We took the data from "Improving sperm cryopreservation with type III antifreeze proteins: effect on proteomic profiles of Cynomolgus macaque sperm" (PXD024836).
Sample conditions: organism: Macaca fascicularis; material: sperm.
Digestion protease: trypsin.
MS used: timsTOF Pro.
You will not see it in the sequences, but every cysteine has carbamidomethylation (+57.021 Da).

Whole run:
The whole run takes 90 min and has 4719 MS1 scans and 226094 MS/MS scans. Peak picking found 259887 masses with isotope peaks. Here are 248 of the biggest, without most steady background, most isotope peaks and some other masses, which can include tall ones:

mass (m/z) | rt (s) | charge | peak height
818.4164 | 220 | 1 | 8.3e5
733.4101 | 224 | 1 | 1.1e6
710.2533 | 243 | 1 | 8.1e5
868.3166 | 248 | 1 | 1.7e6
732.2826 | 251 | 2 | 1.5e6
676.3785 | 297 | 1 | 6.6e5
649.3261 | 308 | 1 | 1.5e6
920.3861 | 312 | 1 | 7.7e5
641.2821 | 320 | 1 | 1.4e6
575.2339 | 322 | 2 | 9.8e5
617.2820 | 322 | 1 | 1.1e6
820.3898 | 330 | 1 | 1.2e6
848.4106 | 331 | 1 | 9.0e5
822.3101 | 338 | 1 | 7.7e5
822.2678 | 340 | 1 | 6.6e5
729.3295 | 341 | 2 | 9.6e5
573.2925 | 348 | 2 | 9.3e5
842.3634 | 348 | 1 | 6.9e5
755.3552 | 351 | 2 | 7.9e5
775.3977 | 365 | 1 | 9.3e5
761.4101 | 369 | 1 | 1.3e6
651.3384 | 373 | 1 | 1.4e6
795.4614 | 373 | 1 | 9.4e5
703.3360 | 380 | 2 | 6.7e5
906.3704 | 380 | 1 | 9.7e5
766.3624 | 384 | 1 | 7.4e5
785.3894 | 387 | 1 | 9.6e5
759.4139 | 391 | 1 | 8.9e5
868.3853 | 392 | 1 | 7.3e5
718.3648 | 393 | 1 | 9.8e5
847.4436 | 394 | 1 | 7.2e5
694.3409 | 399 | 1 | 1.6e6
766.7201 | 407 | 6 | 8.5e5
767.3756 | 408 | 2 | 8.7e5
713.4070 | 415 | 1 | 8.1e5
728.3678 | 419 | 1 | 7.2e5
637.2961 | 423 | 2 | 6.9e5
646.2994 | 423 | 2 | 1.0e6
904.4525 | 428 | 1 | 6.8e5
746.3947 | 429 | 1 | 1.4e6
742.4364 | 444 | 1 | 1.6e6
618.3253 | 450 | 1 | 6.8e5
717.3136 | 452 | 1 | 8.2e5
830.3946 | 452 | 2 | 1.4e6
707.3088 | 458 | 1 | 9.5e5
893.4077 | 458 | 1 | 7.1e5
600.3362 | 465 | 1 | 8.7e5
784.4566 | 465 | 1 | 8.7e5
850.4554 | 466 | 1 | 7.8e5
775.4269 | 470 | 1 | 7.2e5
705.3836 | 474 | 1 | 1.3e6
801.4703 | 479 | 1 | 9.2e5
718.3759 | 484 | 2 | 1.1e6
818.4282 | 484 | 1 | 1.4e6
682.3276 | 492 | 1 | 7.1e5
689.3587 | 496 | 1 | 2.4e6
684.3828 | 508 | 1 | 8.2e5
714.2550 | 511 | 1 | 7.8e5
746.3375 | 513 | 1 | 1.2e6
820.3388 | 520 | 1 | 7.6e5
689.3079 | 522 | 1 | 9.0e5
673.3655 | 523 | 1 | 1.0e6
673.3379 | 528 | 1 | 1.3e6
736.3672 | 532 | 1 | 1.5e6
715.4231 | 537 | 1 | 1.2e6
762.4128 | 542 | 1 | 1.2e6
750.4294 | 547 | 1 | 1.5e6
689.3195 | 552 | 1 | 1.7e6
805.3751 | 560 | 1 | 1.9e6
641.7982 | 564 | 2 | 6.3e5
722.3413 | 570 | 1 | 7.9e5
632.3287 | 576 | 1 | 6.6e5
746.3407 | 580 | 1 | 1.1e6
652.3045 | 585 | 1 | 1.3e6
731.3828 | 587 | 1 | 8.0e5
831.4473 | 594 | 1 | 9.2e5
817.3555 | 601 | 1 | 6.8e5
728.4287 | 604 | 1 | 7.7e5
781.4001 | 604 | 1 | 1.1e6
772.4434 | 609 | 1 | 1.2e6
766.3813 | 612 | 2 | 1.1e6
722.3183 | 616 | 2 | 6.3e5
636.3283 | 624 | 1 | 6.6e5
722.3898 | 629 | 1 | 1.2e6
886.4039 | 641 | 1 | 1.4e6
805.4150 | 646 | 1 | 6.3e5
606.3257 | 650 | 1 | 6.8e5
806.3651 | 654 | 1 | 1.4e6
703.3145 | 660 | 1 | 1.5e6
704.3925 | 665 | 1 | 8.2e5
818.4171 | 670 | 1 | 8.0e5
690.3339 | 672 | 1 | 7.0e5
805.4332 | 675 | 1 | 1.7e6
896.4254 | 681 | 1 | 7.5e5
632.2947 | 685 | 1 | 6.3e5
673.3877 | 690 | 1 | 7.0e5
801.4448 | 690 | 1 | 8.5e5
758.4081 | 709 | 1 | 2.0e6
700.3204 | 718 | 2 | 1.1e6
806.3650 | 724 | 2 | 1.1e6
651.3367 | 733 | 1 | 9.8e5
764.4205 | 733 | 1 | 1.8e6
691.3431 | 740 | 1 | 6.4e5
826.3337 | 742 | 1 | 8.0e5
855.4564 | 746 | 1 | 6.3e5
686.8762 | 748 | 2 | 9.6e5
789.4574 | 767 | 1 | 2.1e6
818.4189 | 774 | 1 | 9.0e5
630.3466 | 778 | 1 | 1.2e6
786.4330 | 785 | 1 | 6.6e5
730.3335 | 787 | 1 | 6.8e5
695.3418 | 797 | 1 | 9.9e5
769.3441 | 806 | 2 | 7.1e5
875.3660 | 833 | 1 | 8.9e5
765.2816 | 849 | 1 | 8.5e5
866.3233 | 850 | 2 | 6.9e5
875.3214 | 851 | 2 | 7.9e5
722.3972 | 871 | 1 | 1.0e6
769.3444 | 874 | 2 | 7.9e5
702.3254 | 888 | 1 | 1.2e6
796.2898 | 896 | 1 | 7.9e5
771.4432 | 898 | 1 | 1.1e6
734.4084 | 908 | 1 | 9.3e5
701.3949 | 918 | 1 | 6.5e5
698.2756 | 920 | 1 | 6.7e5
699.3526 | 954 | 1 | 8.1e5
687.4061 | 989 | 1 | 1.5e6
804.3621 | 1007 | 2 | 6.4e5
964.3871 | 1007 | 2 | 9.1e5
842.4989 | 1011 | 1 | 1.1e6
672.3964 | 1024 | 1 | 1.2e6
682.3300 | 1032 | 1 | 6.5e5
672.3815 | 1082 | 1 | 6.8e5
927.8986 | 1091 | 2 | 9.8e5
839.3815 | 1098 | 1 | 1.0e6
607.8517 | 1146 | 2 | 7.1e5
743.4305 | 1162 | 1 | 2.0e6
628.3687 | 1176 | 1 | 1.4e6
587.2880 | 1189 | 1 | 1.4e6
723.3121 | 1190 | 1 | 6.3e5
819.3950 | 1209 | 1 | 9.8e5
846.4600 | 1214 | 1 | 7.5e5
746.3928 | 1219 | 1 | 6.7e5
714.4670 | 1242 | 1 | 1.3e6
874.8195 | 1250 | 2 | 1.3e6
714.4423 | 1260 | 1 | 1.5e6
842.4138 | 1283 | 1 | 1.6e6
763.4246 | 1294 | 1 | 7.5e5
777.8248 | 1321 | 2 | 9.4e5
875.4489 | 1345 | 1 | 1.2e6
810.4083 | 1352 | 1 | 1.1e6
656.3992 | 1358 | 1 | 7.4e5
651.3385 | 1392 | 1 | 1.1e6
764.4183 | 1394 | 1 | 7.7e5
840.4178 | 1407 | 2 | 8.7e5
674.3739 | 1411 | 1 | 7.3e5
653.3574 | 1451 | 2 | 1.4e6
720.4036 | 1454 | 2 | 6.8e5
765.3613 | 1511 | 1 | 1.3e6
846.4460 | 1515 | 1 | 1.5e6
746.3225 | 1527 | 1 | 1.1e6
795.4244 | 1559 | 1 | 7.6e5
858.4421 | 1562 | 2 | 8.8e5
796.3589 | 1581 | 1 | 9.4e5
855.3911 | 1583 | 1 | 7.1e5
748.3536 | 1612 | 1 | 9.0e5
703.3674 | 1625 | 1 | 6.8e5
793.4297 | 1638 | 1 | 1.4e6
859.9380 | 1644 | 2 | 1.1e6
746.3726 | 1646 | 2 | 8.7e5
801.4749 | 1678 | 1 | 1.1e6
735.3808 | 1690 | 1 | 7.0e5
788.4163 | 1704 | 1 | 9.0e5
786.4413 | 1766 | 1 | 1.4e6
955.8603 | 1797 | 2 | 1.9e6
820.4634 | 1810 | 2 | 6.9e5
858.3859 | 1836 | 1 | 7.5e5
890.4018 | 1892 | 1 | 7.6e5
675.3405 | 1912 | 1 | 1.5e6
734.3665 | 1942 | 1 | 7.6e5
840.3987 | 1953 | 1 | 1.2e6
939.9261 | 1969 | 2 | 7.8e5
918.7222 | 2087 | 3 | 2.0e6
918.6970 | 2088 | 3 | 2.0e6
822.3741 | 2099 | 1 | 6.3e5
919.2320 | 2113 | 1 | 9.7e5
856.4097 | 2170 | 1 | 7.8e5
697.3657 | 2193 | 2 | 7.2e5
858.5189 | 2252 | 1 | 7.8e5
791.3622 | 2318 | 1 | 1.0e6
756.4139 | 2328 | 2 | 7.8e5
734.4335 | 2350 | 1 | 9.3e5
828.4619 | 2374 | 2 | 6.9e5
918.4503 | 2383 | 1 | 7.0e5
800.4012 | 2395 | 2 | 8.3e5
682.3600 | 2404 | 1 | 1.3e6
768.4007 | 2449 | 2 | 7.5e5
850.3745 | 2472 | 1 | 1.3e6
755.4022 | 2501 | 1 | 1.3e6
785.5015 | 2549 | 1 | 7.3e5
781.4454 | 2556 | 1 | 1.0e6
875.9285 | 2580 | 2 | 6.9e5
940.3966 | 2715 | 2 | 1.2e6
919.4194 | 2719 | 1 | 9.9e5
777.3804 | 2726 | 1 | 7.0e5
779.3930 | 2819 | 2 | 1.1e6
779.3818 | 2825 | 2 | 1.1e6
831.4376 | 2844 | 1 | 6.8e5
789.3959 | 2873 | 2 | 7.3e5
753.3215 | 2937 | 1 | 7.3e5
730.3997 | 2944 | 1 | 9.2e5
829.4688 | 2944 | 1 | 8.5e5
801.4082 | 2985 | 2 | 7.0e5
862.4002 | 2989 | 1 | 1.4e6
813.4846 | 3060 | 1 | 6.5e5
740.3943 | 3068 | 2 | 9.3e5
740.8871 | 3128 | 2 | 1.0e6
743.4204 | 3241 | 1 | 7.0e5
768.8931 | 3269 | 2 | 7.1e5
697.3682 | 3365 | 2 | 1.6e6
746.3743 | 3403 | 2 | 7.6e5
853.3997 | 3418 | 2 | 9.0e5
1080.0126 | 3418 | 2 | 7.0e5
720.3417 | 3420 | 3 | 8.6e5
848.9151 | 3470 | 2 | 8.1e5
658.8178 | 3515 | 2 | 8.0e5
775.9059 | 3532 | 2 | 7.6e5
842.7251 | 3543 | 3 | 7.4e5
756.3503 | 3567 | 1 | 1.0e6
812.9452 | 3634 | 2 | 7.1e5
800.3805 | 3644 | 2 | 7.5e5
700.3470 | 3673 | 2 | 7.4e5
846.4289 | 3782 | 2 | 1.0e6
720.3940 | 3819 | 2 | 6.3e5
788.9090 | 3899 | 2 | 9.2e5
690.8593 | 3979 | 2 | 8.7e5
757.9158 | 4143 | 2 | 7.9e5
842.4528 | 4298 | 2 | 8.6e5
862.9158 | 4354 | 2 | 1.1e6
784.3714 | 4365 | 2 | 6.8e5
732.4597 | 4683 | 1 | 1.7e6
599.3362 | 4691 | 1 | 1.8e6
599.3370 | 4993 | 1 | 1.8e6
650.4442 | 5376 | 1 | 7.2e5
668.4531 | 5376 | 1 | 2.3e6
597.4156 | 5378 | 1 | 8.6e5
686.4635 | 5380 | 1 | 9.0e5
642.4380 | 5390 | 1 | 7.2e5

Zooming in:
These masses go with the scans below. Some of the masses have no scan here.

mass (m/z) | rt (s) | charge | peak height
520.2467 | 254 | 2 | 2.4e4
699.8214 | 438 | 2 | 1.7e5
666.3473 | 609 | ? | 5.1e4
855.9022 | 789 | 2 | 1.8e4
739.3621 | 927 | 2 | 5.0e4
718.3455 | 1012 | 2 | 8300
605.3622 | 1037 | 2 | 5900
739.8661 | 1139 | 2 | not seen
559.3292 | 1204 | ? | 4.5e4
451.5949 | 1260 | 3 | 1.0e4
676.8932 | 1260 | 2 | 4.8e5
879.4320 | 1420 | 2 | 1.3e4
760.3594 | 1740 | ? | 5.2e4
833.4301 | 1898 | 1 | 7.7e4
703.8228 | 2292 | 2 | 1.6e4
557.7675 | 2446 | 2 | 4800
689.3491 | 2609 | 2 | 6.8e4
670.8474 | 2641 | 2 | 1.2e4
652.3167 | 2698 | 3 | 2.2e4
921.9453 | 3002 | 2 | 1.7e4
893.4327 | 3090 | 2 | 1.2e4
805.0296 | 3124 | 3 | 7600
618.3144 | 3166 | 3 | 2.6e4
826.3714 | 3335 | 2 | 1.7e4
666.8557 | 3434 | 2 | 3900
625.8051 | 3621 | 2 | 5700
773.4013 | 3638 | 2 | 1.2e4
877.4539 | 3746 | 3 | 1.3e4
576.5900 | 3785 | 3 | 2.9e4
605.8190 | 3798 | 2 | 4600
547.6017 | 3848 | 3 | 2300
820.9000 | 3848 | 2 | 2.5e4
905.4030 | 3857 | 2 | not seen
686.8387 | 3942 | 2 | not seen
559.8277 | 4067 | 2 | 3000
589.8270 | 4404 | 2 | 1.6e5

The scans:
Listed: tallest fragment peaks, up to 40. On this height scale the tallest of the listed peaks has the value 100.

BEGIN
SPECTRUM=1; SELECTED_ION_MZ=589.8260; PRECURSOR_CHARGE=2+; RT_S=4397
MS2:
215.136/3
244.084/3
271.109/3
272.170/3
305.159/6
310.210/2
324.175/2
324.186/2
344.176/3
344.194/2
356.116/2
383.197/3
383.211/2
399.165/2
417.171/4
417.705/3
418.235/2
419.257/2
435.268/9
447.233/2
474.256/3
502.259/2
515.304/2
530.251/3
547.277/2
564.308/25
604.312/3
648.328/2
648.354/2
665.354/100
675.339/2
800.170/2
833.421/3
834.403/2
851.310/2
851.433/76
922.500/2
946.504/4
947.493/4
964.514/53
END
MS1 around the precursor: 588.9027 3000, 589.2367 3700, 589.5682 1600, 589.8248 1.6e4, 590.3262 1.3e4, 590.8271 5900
Ion assignments:
| m/z | ion |
|---|---|
| 215.136 | b(2) |
| 305.159 | y(2)-NH3 |
| 310.210 | b(3)-H2O |
| 324.175 | y(5)-H2O 2+ |
| 344.176 | TEL internal |
| 399.165 | WTE-H2O internal |
| 417.171 | WTE internal |
| 417.705 | y(6)-NH3 2+ |
| 435.268 | y(3) |
| 530.251 | LWTE internal |
| 547.277 | y(4)-NH3 |
| 564.308 | y(4) |
| 648.328 | y(5)-NH3 |
| 665.354 | y(5) |
| 833.421 | y(6)-H2O |
| 834.403 | y(6)-NH3 |
| 851.433 | y(6) |
| 946.504 | y(7)-H2O |
| 947.493 | y(7)-NH3 |
| 964.514 | y(7) |
Assignment: TLLWTELFR - firm, 99%

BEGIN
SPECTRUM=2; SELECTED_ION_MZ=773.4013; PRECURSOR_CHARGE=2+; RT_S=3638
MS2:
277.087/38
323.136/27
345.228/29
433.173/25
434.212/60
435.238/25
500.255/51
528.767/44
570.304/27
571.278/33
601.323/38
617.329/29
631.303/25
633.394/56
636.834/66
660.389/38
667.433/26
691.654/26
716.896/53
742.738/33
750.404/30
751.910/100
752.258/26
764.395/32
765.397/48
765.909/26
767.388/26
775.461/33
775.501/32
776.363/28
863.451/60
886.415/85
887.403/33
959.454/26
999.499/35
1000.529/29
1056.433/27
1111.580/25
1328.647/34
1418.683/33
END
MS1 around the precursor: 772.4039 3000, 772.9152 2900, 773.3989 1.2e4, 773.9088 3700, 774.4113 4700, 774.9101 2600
Ion assignments:
| m/z | ion |
|---|---|
| 500.255 | b(9) 2+ |
| 571.278 | b(5) |
| 660.389 | y(6) |
| 764.395 | p-H2O 2+ |
| 886.415 | b(8) |
| 999.499 | b(9) |
| 1328.647 | b(12) |
Assignment: ARDDLISDLLSEAK - good, 90%

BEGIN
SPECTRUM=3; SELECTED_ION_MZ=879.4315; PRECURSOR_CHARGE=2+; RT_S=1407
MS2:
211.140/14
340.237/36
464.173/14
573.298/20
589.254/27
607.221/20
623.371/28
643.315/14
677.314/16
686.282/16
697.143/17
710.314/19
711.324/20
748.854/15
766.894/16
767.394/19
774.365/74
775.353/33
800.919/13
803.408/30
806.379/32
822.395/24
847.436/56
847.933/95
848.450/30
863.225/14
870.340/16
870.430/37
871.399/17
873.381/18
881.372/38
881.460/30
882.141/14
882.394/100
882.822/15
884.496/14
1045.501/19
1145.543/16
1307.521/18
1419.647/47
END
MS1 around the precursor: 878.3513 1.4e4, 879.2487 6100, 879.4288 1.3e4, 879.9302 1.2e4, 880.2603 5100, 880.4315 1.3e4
Ion assignments:
| m/z | ion |
|---|---|
| 211.140 | b(2) |
| 710.314 | y(13) 2+ |
| 748.854 | b(14) 2+ |
| 774.365 | y(14) 2+ |
| 806.379 | b(15) 2+ |
| 822.395 | y(7) |
| 847.436 | p-CH4SO 2+ |
| 847.933 | p-CH4SO 2+ isotope |
| 870.430 | p-H2O 2+ |
| 1419.647 | y(13) |
Assignment: PIKPNAGEESVM(ox)NLDK - fair, 65%

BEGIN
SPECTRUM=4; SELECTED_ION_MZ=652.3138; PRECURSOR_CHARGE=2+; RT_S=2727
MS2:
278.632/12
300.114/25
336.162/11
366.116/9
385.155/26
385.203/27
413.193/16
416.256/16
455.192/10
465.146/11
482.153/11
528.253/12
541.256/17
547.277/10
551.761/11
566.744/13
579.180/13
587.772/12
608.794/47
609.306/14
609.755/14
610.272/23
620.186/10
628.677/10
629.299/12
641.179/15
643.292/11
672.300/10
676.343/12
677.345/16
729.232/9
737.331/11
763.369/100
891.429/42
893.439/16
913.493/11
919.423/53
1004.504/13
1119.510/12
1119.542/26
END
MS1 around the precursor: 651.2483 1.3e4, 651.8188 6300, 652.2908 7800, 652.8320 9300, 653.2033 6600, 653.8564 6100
Ion assignments:
| m/z | ion |
|---|---|
| 300.114 | b(3) |
| 385.203 | a(4) |
| 413.193 | b(4) |
| 416.256 | y(3) |
| 541.256 | b(5) |
| 551.761 | y(9)-NH3 2+ |
| 608.794 | y(10) 2+ |
| 610.272 | b(6)-H2O |
| 676.343 | y(5) |
| 763.369 | y(6) |
| 891.429 | y(7) |
| 1004.504 | y(8) |
| 1119.542 | y(9) |
Assignment: SPDLQSMEQIR - firm, 99%

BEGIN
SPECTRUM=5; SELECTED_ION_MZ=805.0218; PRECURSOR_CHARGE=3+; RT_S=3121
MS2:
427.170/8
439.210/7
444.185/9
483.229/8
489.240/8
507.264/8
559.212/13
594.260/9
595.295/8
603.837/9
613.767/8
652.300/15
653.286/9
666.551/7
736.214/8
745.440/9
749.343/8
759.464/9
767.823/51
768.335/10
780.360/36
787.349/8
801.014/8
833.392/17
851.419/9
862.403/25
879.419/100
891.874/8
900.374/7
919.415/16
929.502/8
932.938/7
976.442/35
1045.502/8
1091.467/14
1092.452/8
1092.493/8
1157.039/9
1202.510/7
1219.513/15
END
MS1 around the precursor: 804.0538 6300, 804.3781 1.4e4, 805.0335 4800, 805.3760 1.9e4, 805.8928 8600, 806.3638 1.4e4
Ion assignments:
| m/z | ion |
|---|---|
| 444.185 | PSMQ internal |
| 559.212 | PSMQD internal |
| 652.300 | b(6) |
| 653.286 | b(12)-NH3 2+ |
| 767.823 | y(13) 2+ |
| 780.360 | b(7) |
| 862.403 | b(8)-NH3 |
| 879.419 | b(8) |
| 919.415 | y(7) |
| 976.442 | y(8) |
| 1045.502 | b(10)-H2O |
| 1091.467 | y(9) |
| 1202.510 | y(10)-NH3 |
| 1219.513 | y(10) |
Assignment: ATNHLDQVPSMQDGSESFFFR - good, 90%

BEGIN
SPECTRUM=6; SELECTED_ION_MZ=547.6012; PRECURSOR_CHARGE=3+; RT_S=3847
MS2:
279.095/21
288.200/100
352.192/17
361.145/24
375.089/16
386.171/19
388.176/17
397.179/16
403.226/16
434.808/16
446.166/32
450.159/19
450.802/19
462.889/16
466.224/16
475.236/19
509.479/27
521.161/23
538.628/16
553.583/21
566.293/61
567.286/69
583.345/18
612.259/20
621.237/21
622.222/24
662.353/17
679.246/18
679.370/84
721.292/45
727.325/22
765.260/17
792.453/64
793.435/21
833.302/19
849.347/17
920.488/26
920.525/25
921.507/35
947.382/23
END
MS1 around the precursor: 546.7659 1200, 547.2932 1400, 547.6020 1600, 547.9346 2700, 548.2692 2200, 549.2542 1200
Ion assignments:
| m/z | ion |
|---|---|
| 279.095 | YD internal |
| 288.200 | y(2) |
| 403.226 | y(3) |
| 446.166 | b(4) |
| 566.293 | y(4) |
| 679.370 | y(5) |
| 721.292 | b(6) |
| 792.453 | y(6) |
| 849.347 | b(7) |
Assignment: VEGCFQQLLYDIR - firm, 99%

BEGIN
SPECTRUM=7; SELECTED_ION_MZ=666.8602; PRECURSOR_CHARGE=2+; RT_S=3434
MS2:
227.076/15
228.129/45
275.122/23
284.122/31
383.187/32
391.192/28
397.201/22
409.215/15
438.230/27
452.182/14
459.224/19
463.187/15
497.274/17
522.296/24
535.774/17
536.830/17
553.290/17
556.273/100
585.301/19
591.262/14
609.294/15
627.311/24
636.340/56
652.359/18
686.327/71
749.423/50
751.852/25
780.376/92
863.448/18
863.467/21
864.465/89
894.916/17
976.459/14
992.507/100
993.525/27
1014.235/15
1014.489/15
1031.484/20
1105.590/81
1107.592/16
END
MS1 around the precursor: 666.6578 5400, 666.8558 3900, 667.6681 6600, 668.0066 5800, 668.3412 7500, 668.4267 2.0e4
Ion assignments:
| m/z | ion |
|---|---|
| 228.129 | b(2) |
| 409.215 | y(3) |
| 522.296 | y(4) |
| 636.340 | y(5) |
| 749.423 | y(6) |
| 863.467 | y(7) |
| 992.507 | y(8) |
| 993.525 | b(9)-H2O |
| 1105.590 | y(9) |
Assignment: LNIENLNLSFR - firm, 99%

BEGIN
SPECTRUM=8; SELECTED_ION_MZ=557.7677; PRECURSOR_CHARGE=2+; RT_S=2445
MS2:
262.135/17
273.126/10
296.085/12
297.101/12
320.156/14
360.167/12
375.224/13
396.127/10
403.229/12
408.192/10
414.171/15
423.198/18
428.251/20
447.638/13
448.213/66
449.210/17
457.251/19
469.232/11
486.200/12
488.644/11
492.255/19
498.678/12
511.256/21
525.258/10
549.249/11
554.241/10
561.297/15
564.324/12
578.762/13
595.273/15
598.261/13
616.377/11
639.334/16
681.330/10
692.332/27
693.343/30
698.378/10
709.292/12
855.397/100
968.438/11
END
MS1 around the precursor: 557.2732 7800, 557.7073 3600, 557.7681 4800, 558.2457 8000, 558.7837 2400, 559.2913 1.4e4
Ion assignments:
| m/z | ion |
|---|---|
| 262.135 | y(2) |
| 408.192 | YMI internal |
| 423.198 | b(3) |
| 448.213 | y(3) |
| 492.255 | y(7) 2+ |
| 549.249 | p-NH3 2+ |
| 554.241 | b(4) |
| 561.297 | y(4) |
| 692.332 | y(5) |
| 855.397 | y(6) |
| 968.438 | b(7) |
Assignment: MKYMIWDK - firm, 99%

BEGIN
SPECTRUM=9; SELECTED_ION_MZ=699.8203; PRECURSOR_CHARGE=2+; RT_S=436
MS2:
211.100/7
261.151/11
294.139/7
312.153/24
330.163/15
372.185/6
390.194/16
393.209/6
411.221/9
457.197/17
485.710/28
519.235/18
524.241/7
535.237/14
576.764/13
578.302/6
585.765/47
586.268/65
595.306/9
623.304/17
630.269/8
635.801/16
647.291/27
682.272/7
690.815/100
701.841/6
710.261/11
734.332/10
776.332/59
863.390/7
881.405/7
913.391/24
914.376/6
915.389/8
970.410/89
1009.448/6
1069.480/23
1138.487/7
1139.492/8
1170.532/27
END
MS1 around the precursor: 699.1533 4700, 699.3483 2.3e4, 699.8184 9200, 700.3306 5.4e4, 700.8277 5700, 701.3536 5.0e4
Ion assignments:
| m/z | ion |
|---|---|
| 261.151 | y(3) |
| 312.153 | b(3)-H2O |
| 330.163 | b(3) |
| 372.185 | y(4)-H2O |
| 390.194 | y(4) |
| 411.221 | b(4)-H2O |
| 457.197 | y(8) 2+ |
| 485.710 | y(9) 2+ |
| 519.235 | y(5) |
| 576.764 | y(11)-H2O 2+ |
| 585.765 | y(11) 2+ |
| 586.268 | y(11) 2+ isotope |
| 623.304 | b(6) |
| 630.269 | y(6)-NH3 |
| 647.291 | y(6) |
| 690.815 | p-H2O 2+ |
| 734.332 | b(7)-H2O |
| 776.332 | y(7) |
| 913.391 | y(8) |
| 970.410 | y(9) |
| 1009.448 | b(9) |
| 1069.480 | y(10) |
| 1138.487 | b(10) |
| 1139.492 | b(10) isotope |
| 1170.532 | y(11) |
Assignment: EVTVGHEQEEGGK - firm, 99%

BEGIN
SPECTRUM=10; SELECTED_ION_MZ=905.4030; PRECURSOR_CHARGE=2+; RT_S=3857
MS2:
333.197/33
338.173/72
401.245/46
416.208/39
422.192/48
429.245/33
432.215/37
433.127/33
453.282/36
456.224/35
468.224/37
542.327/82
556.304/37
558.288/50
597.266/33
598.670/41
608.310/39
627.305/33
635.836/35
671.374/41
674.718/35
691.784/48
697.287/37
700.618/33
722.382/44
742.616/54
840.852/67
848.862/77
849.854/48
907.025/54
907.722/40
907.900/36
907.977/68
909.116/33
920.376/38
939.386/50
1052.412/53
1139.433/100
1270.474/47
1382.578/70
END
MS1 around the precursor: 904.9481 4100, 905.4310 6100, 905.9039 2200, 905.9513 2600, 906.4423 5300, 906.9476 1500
Ion assignments:
| m/z | ion |
|---|---|
| 429.245 | b(4) |
| 542.327 | b(5) |
| 558.288 | PAFLE internal |
| 597.266 | y(4)-NH3 |
| 671.374 | b(6) |
| 848.862 | y(13) 2+ |
| 1052.412 | y(7) |
| 1139.433 | y(8) |
Assignment: LPAFLESDCYFEYR - good, 90%

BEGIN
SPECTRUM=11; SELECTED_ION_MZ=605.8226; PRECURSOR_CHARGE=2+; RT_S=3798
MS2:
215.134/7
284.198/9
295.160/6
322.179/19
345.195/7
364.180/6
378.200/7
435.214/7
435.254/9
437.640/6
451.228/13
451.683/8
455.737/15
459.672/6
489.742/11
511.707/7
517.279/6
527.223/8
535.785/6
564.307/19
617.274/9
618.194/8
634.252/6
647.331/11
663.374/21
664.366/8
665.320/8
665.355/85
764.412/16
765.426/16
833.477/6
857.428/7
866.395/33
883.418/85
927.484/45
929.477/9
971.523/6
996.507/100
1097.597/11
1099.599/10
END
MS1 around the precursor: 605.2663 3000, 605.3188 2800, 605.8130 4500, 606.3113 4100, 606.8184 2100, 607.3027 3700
Relative to scan 1, the neutral mass is about 31.99 Da heavier. Shared peaks include that scan's b(2), y(4) and y(5). Shifted by that mass: that scan's y(6) to 883.418, y(7) to 996.507.
Ion assignments:
| m/z | ion |
|---|---|
| 215.134 | b(2) |
| 322.179 | y(2) |
| 564.307 | y(4) |
| 647.331 | b(5) |
| 665.355 | y(5) |
| 866.395 | y(6)-NH3 |
| 883.418 | y(6) |
| 996.507 | y(7) |
Assignment: TLLW(diox)TELFR - good, 90%

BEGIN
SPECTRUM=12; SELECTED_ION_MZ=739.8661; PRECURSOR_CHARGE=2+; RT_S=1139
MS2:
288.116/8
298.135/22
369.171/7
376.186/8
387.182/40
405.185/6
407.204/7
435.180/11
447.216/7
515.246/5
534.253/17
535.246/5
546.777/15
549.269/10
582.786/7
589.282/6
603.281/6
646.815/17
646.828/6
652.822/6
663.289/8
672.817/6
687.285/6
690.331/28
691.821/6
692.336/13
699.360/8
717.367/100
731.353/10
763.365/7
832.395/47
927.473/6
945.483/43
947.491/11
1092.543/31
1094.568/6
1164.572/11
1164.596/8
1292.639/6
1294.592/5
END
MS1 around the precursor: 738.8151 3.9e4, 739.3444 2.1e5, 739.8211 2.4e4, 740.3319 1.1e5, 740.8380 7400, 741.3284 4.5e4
Ion assignments:
| m/z | ion |
|---|---|
| 288.116 | SQ(deam)A internal |
| 298.135 | b(3)-H2O |
| 369.171 | b(4)-H2O |
| 376.186 | FLD internal |
| 387.182 | b(4) |
| 534.253 | b(5) |
| 546.777 | y(9) 2+ |
| 603.281 | y(5)-NH3 |
| 646.828 | y(11) 2+ |
| 690.331 | y(12) 2+ |
| 699.360 | y(6)-H2O |
| 717.367 | y(6) |
| 731.353 | p-NH3 2+ |
| 832.395 | y(7) |
| 927.473 | y(8)-H2O |
| 945.483 | y(8) |
| 1092.543 | y(9) |
| 1292.639 | y(11) |
Assignment: VSQ(deam)AFLDPSKEEK - fair, 75%

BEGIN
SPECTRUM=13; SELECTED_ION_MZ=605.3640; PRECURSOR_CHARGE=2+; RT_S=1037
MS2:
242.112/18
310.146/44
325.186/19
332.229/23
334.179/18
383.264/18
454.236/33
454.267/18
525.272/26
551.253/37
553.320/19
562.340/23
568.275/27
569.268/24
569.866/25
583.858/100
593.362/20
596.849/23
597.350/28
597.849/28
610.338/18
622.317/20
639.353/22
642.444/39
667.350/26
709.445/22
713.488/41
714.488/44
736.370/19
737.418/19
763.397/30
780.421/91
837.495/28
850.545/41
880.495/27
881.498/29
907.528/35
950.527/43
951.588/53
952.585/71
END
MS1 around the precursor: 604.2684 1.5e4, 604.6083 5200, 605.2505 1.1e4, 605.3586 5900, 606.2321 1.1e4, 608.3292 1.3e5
Ion assignments:
| m/z | ion |
|---|---|
| 242.112 | b(2)-NH3 |
| 310.146 | THA internal |
| 334.179 | b(6) 2+ |
| 383.264 | AVLV internal |
| 551.253 | b(5)-NH3 |
| 568.275 | b(5) |
| 596.849 | p-NH3 2+ |
| 597.350 | p-NH3 2+ isotope |
| 597.849 | p-NH3 2+ 2nd isotope |
| 639.353 | a(6) |
| 642.444 | y(6) |
| 667.350 | b(6) |
| 713.488 | y(7) |
| 763.397 | b(7)-NH3 |
| 780.421 | b(7) |
| 850.545 | y(8) |
| 950.527 | b(9) |
| 951.588 | y(9) |
Assignment: SK(carb)THAVLVALK - good, 85%

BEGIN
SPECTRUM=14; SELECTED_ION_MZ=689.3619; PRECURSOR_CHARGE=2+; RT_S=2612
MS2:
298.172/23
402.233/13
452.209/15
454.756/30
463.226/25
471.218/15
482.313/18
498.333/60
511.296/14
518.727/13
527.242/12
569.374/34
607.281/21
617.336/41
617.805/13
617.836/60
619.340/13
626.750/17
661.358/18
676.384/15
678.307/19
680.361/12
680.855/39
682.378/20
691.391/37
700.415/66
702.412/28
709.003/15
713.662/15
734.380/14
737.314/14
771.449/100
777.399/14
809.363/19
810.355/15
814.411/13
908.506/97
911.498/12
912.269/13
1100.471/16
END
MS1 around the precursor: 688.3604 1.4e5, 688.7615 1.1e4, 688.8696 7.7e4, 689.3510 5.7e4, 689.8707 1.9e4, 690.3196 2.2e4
Ion assignments:
| m/z | ion |
|---|---|
| 452.209 | b(5)-H2O |
| 454.756 | y(8) 2+ |
| 463.226 | PDIH internal |
| 498.333 | y(4) |
| 511.296 | y(9) 2+ |
| 569.374 | y(5) |
| 607.281 | b(6) |
| 617.336 | y(11) 2+ |
| 617.836 | y(11) 2+ isotope |
| 678.307 | b(7) |
| 680.361 | p-H2O 2+ |
| 680.855 | p-NH3 2+ |
| 700.415 | y(6) |
| 771.449 | y(7) |
| 809.363 | b(8) |
| 908.506 | y(8) |
Assignment: GSPDIHAMAPLIR - firm, 99%

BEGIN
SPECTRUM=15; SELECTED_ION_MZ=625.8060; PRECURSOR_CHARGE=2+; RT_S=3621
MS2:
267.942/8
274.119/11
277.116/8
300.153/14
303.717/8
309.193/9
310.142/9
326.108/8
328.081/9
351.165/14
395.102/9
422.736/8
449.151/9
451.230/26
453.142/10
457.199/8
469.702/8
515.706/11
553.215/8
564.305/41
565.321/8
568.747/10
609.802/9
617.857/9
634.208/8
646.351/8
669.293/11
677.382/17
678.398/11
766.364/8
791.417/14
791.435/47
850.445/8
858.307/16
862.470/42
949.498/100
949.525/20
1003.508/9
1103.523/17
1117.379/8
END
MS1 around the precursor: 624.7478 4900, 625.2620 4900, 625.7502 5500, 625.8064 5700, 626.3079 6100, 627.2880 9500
Ion assignments:
| m/z | ion |
|---|---|
| 274.119 | a(2) |
| 277.116 | FE internal |
| 422.736 | y(7)-H2O 2+ |
| 451.230 | y(3) |
| 564.305 | y(4) |
| 669.293 | b(6)-H2O |
| 677.382 | y(5) |
| 791.435 | y(6) |
| 862.470 | y(7) |
| 949.498 | y(8) |
Assignment: DWSANLLFER - firm, 99%

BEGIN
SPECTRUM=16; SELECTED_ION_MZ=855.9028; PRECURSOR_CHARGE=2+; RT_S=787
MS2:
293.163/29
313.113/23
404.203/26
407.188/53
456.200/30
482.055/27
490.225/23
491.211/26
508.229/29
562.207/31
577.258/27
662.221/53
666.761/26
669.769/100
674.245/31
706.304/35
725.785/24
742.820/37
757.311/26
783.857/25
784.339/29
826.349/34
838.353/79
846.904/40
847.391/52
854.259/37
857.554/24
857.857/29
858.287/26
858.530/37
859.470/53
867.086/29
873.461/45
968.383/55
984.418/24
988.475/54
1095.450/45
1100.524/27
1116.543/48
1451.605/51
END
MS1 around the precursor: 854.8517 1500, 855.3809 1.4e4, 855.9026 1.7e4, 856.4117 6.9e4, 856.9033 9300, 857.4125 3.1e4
Ion assignments:
| m/z | ion |
|---|---|
| 407.188 | b(3) |
| 490.225 | b(4)-H2O |
| 491.211 | b(4)-NH3 |
| 508.229 | b(4) |
| 577.258 | b(5)-H2O |
| 669.769 | b(11) 2+ |
| 706.304 | b(6)-NH3 |
| 838.353 | b(7) |
| 846.904 | p-H2O 2+ |
| 847.391 | p-NH3 2+ |
| 873.461 | y(7) |
| 988.475 | y(8) |
| 1095.450 | b(9) |
| 1116.543 | y(9) |
| 1451.605 | b(12) |
Assignment: KYDTSQDEQNELLK - good, 90%

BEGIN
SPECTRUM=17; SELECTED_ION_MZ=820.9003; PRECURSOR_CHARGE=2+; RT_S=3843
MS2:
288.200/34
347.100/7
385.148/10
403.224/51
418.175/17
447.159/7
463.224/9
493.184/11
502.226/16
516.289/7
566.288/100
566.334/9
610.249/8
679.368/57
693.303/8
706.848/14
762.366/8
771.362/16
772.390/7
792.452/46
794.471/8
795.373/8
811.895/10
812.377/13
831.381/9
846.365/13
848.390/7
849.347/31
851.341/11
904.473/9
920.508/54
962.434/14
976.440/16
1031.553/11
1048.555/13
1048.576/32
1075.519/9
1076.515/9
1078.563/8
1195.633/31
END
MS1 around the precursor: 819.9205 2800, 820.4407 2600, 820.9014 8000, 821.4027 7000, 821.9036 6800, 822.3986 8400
Same neutral mass as scan 6, in a different charge state and at about the same time. Recurring here: that scan's b(7), y(2), y(3), y(4), y(5) and y(6).
Ion assignments:
| m/z | ion |
|---|---|
| 288.200 | y(2) |
| 347.100 | EGC internal |
| 403.224 | y(3) |
| 493.184 | GCFQ internal |
| 566.288 | y(4) |
| 679.368 | y(5) |
| 706.848 | y(11) 2+ |
| 762.366 | y(12)-H2O 2+ |
| 771.362 | y(12) 2+ |
| 792.452 | y(6) |
| 811.895 | p-H2O 2+ |
| 812.377 | p-NH3 2+ |
| 849.347 | b(7) |
| 920.508 | y(7) |
| 962.434 | b(8) |
| 1031.553 | y(8)-NH3 |
| 1048.576 | y(8) |
| 1075.519 | b(9) |
| 1076.515 | b(9) isotope |
| 1195.633 | y(9) |
Assignment: VEGCFQQLLYDIR - firm, 99%

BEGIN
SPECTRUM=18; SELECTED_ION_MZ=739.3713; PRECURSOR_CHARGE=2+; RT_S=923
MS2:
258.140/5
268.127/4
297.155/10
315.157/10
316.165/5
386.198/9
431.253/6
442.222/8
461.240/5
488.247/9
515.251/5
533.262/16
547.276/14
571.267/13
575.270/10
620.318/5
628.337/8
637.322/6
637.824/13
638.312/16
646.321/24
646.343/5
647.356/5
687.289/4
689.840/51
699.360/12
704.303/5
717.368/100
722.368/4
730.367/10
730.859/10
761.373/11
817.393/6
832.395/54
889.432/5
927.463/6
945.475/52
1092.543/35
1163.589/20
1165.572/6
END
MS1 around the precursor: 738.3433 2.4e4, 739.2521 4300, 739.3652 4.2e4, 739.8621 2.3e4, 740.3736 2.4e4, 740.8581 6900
Ion assignments:
| m/z | ion |
|---|---|
| 258.140 | y(2)-H2O |
| 297.155 | b(3)-H2O |
| 386.198 | b(4) |
| 442.222 | PSKE internal |
| 515.251 | b(5)-H2O |
| 533.262 | b(5) |
| 571.267 | PSKEE internal |
| 620.318 | y(5) |
| 628.337 | b(6)-H2O |
| 637.322 | y(11)-H2O 2+ |
| 646.321 | y(11) 2+ |
| 646.343 | b(6) |
| 689.840 | y(12) 2+ |
| 699.360 | y(6)-H2O |
| 717.368 | y(6) |
| 730.367 | p-H2O 2+ |
| 730.859 | p-NH3 2+ |
| 761.373 | b(7) |
| 832.395 | y(7) |
| 945.475 | y(8) |
| 1092.543 | y(9) |
| 1163.589 | y(10) |
Assignment: VSQAFLDPSKEEK - firm, 99%

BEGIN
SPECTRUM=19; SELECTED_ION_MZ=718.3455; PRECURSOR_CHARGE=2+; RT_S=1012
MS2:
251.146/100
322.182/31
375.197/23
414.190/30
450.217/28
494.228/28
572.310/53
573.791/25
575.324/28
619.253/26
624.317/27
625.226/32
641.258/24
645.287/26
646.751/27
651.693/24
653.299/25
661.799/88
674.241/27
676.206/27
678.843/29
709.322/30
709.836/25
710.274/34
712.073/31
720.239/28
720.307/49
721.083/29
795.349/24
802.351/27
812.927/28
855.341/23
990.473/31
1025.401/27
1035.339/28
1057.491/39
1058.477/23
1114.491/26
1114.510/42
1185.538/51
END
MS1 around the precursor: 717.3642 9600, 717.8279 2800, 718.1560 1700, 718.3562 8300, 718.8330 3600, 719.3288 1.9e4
Ion assignments:
| m/z | ion |
|---|---|
| 251.146 | b(2) |
| 322.182 | b(3) |
| 375.197 | y(3) |
| 494.228 | b(5) |
| 645.287 | b(12) 2+ |
| 661.799 | y(12) 2+ |
| 709.836 | p-NH3 2+ |
| 1057.491 | y(9) |
| 1114.510 | y(10) |
| 1185.538 | y(11) |
Assignment: LHAGN(deam)GVYTFNNK - good, 95%

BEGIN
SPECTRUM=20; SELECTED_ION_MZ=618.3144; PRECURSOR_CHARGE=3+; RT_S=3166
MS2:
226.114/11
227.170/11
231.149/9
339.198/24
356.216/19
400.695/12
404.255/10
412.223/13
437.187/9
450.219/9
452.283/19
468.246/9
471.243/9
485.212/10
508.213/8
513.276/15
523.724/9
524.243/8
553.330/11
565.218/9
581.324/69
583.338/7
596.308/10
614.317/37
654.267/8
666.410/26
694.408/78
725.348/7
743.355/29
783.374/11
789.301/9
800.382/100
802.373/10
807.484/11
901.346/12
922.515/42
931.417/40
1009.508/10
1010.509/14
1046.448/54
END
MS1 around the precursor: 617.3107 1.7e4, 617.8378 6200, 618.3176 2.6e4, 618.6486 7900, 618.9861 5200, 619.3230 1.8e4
Ion assignments:
| m/z | ion |
|---|---|
| 226.114 | b(2) |
| 339.198 | b(3) |
| 356.216 | IIE internal |
| 400.695 | y(7) 2+ |
| 412.223 | y(3) |
| 452.283 | b(4) |
| 471.243 | ELLD internal |
| 513.276 | y(4) |
| 523.724 | y(9) 2+ |
| 553.330 | a(5) |
| 581.324 | b(5) |
| 596.308 | y(5)-H2O |
| 614.317 | y(5) |
| 666.410 | a(6) |
| 694.408 | b(6) |
| 725.348 | y(6)-H2O |
| 743.355 | y(6) |
| 800.382 | y(7) |
| 807.484 | b(7) |
| 922.515 | b(8) |
| 931.417 | y(8) |
| 1046.448 | y(9) |
Assignment: PQIIELLDMGETTHQK - firm, 99%

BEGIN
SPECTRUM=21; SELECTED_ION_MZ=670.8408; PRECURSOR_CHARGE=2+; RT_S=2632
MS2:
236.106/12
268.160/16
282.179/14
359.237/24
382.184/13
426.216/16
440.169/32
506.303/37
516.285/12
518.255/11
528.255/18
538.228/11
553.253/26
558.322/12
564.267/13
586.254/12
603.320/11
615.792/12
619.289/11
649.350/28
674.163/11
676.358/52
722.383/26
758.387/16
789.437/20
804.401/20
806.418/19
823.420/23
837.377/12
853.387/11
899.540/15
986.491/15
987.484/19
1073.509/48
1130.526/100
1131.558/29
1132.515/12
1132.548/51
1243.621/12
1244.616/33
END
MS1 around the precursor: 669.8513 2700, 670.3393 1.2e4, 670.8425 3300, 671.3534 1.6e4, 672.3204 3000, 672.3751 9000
Ion assignments:
| m/z | ion |
|---|---|
| 268.160 | b(3) |
| 359.237 | y(3) |
| 506.303 | y(4) |
| 518.255 | b(5) |
| 528.255 | y(9)-H2O 2+ |
| 603.320 | y(5)-H2O |
| 722.383 | y(6) |
| 823.420 | y(7) |
| 986.491 | y(8) |
| 1073.509 | y(9) |
| 1130.526 | y(10) |
| 1243.621 | y(11) |
Assignment: PLGSYTTDFLAR - firm, 99%

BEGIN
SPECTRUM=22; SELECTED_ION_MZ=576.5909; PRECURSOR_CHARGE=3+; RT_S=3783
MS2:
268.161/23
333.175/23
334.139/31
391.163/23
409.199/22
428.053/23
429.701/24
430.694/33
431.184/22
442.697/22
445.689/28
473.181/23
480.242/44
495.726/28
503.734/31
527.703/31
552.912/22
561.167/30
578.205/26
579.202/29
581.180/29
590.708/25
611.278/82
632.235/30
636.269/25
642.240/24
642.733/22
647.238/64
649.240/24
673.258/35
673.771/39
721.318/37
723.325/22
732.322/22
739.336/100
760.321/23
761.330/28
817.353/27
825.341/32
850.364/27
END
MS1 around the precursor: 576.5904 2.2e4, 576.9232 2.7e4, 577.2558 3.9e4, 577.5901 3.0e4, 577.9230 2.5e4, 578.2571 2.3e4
Ion assignments: no ion series assigned
Assignment: unassigned

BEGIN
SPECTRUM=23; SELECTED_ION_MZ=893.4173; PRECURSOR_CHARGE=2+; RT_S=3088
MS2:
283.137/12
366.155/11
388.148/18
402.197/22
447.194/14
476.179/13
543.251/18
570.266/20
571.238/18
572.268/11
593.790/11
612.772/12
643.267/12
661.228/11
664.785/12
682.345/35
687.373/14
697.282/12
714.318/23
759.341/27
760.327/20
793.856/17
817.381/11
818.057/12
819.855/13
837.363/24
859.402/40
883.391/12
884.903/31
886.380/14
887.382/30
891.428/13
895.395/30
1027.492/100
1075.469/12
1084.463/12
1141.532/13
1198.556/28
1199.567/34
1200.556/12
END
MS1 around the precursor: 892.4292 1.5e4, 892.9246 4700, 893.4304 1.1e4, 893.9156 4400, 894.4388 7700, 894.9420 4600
Ion assignments:
| m/z | ion |
|---|---|
| 283.137 | NPA internal |
| 402.197 | b(4) |
| 570.266 | b(5)-H2O |
| 571.238 | b(5)-NH3 |
| 759.341 | b(7) |
| 859.402 | y(6) |
| 884.903 | p-NH3 2+ |
| 1027.492 | y(8) |
| 1141.532 | y(9) |
| 1198.556 | y(10) |
| 1199.567 | y(10) isotope |
Assignment: ISSNWGNPAFTCLYR - good, 90%

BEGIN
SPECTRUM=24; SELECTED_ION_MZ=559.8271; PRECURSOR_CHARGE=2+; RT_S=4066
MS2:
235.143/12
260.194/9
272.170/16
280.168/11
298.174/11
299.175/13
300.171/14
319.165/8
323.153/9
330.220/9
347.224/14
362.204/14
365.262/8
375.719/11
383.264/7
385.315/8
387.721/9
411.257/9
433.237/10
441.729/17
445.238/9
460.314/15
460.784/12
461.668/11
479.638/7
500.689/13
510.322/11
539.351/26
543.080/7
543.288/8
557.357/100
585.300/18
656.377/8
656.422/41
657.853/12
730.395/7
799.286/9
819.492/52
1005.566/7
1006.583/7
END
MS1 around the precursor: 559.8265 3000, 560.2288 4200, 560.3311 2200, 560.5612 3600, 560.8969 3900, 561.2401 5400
Ion assignments:
| m/z | ion |
|---|---|
| 260.194 | y(2) |
| 272.170 | a(2) |
| 298.174 | PLS internal |
| 300.171 | b(2) |
| 347.224 | y(3) |
| 411.257 | PLSL internal |
| 460.314 | y(4) |
| 539.351 | y(5)-H2O |
| 557.357 | y(5) |
| 656.422 | y(6) |
| 819.492 | y(7) |
| 1005.566 | y(8) |
Assignment: LWYVPLSLK - firm, 99%

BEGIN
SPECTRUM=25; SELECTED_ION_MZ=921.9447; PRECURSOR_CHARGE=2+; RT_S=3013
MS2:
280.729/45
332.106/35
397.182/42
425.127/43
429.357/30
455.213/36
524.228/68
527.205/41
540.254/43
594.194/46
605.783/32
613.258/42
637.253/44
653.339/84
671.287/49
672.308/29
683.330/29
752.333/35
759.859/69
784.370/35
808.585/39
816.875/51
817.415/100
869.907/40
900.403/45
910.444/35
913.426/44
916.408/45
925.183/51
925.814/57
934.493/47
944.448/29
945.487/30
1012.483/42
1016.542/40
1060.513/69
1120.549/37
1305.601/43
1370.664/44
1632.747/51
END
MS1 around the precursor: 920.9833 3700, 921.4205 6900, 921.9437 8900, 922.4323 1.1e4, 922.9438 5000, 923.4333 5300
Ion assignments:
| m/z | ion |
|---|---|
| 332.106 | DES internal |
| 455.213 | b(4) |
| 524.228 | b(5)-H2O |
| 540.254 | y(4) |
| 653.339 | y(5) |
| 671.287 | b(6) |
| 784.370 | b(7) |
| 816.875 | y(13) 2+ |
| 913.426 | p-NH3 2+ |
| 1370.664 | y(11)-H2O |
| 1632.747 | y(13) |
Assignment: PLDESEIDKYLYAMR - good, 85%

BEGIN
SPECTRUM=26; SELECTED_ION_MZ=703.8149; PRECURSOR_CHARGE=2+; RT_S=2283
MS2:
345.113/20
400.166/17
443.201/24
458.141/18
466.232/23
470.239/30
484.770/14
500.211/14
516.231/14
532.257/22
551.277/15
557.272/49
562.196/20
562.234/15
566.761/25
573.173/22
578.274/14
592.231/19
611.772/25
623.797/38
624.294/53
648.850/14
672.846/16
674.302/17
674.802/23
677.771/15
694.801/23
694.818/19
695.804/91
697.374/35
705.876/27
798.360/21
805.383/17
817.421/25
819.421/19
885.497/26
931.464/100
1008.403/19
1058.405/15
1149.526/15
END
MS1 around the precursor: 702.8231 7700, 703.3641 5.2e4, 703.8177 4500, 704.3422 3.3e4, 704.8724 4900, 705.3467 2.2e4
Ion assignments:
| m/z | ion |
|---|---|
| 345.113 | b(3) |
| 458.141 | b(4)-H2O |
| 466.232 | y(8) 2+ |
| 470.239 | y(4) |
| 557.272 | y(5) |
| 566.761 | y(10)-NH3 2+ |
| 573.173 | b(5)-NH3 |
| 623.797 | y(11) 2+ |
| 624.294 | y(11) 2+ isotope |
| 694.818 | p-H2O 2+ |
| 817.421 | y(7) |
| 931.464 | y(8) |
| 1149.526 | y(10) |
Assignment: CPSMNLFSHGTR - firm, 99%

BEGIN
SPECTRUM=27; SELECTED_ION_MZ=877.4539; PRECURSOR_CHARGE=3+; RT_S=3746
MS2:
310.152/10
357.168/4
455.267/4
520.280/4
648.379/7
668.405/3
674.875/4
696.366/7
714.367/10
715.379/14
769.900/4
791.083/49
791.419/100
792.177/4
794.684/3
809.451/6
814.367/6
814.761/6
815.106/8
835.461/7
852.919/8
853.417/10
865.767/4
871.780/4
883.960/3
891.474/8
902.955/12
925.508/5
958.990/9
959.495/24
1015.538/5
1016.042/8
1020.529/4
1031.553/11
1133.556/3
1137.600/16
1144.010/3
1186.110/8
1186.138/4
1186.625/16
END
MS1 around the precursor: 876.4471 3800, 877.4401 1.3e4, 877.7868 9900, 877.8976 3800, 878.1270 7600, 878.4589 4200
Ion assignments:
| m/z | ion |
|---|---|
| 310.152 | y(3) |
| 357.168 | b(4) |
| 520.280 | y(5) |
| 648.379 | y(6) |
| 696.366 | b(7)-H2O |
| 714.367 | b(7) |
| 791.083 | y(22) 3+ |
| 791.419 | y(22) 3+ isotope |
| 809.451 | b(8)-H2O |
| 814.761 | y(23) 3+ |
| 852.919 | y(16) 2+ |
| 853.417 | y(16) 2+ isotope |
| 871.780 | p-NH3 3+ |
| 891.474 | y(8) |
| 958.990 | y(18) 2+ |
| 1015.538 | y(19) 2+ |
| 1016.042 | y(19) 2+ isotope |
| 1137.600 | y(21) 2+ |
| 1186.138 | y(22) 2+ |
Assignment: TSAPPFILVGSNVQEAQGWKPLPGH - good, 90%

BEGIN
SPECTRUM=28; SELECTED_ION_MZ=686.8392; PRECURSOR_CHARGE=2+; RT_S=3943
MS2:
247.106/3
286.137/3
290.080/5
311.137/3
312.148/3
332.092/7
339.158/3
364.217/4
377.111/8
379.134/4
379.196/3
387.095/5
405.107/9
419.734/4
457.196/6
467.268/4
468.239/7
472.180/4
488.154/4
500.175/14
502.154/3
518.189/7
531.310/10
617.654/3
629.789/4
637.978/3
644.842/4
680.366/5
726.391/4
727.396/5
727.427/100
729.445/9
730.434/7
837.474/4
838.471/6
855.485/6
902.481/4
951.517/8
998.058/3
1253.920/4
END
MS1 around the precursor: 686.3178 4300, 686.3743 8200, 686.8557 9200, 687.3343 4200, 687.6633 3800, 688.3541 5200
Ion assignments: no ion series assigned
Assignment: not identified

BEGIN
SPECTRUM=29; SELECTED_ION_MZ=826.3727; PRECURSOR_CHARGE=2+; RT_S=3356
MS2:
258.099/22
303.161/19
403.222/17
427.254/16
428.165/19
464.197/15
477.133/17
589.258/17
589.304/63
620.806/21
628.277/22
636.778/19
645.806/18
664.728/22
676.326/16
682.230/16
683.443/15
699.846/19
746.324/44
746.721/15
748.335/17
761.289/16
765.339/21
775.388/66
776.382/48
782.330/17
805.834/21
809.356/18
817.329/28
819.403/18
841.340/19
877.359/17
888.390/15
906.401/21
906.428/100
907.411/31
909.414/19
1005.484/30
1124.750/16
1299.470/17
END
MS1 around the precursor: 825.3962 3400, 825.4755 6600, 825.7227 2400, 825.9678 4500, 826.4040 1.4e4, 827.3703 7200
Ion assignments:
| m/z | ion |
|---|---|
| 403.222 | y(3) |
| 589.304 | y(4) |
| 746.324 | b(8) |
| 775.388 | y(5) |
| 877.359 | b(9) |
| 906.428 | y(6) |
| 1005.484 | y(7) |
Assignment: SASTDGQVMWWDIR - good, 90%

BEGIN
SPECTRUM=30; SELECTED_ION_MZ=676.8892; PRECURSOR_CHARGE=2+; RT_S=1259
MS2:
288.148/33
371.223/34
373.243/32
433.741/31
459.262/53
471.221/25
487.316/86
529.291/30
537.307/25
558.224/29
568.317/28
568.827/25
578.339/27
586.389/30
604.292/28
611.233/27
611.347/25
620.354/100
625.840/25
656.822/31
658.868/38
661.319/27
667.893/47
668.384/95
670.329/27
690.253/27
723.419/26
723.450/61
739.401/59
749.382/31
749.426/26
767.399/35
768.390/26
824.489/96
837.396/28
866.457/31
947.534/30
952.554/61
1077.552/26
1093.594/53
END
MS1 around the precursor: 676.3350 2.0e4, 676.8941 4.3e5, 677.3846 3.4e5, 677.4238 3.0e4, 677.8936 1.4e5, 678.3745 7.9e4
Ion assignments:
| m/z | ion |
|---|---|
| 288.148 | b(3) |
| 371.223 | y(3)-NH3 |
| 433.741 | b(8) 2+ |
| 487.316 | y(4) |
| 529.291 | b(5) |
| 568.317 | y(10)-NH3 2+ |
| 586.389 | y(5) |
| 611.347 | y(11)-H2O 2+ |
| 620.354 | y(11) 2+ |
| 667.893 | p-H2O 2+ |
| 668.384 | p-NH3 2+ |
| 723.450 | y(6) |
| 739.401 | a(7) |
| 749.382 | b(7)-H2O |
| 767.399 | b(7) |
| 824.489 | y(7) |
| 866.457 | b(8) |
| 947.534 | b(9)-H2O |
| 952.554 | y(8) |
| 1093.594 | b(10) |
Assignment: LSSLQTHVVQLK - firm, 99%

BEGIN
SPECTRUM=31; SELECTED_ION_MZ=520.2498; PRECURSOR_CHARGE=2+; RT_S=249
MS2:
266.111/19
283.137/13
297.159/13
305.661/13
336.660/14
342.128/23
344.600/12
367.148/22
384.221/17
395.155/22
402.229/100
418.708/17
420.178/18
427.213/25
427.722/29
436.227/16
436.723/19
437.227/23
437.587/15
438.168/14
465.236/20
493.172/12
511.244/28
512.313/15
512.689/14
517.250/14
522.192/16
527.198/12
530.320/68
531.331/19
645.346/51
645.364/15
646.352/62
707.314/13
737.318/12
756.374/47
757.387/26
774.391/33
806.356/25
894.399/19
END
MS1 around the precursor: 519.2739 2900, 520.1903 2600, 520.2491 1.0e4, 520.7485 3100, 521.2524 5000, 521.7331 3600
Ion assignments:
| m/z | ion |
|---|---|
| 266.111 | b(3) |
| 342.128 | PED internal |
| 384.221 | y(4)-H2O |
| 395.155 | b(4) |
| 402.229 | y(4) |
| 427.213 | y(8)-H2O 2+ |
| 427.722 | y(8)-NH3 2+ |
| 436.227 | y(8) 2+ |
| 511.244 | p-H2O 2+ |
| 512.313 | y(5)-H2O |
| 530.320 | y(5) |
| 645.364 | y(6) |
| 756.374 | y(7)-H2O |
| 774.391 | y(7) |
| 806.356 | b(8) |
Assignment: (pyro)-QGPEDKPASK - firm, 99%

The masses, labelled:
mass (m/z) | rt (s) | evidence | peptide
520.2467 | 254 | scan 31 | (pyro)-QGPEDKPASK
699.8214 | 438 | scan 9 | EVTVGHEQEEGGK
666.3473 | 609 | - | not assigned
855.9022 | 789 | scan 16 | KYDTSQDEQNELLK
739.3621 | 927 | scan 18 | VSQAFLDPSKEEK
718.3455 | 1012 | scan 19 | LHAGN(deam)GVYTFNNK
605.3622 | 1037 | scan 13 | SK(carb)THAVLVALK
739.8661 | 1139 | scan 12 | VSQ(deam)AFLDPSKEEK (uncertain)
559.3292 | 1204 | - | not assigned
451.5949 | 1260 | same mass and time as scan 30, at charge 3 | LSSLQTHVVQLK
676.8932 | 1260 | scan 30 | LSSLQTHVVQLK
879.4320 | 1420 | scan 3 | PIKPNAGEESVM(ox)NLDK (uncertain)
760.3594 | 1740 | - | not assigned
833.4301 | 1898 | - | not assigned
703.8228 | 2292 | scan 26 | CPSMNLFSHGTR
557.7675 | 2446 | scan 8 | MKYMIWDK
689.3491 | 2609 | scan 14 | GSPDIHAMAPLIR
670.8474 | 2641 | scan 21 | PLGSYTTDFLAR
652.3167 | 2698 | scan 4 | SPDLQSMEQIR
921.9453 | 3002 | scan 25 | PLDESEIDKYLYAMR
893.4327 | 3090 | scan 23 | ISSNWGNPAFTCLYR
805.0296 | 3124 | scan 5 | ATNHLDQVPSMQDGSESFFFR
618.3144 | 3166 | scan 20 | PQIIELLDMGETTHQK
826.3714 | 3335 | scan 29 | SASTDGQVMWWDIR
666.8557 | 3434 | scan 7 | LNIENLNLSFR
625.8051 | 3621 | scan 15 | DWSANLLFER
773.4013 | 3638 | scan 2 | ARDDLISDLLSEAK
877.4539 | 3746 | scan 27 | TSAPPFILVGSNVQEAQGWKPLPGH
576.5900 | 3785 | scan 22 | not assigned
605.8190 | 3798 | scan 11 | TLLW(diox)TELFR
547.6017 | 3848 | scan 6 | VEGCFQQLLYDIR
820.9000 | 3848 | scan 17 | VEGCFQQLLYDIR
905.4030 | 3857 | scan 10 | LPAFLESDCYFEYR
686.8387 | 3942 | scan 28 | not assigned
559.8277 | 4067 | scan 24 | LWYVPLSLK
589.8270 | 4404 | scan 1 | TLLWTELFR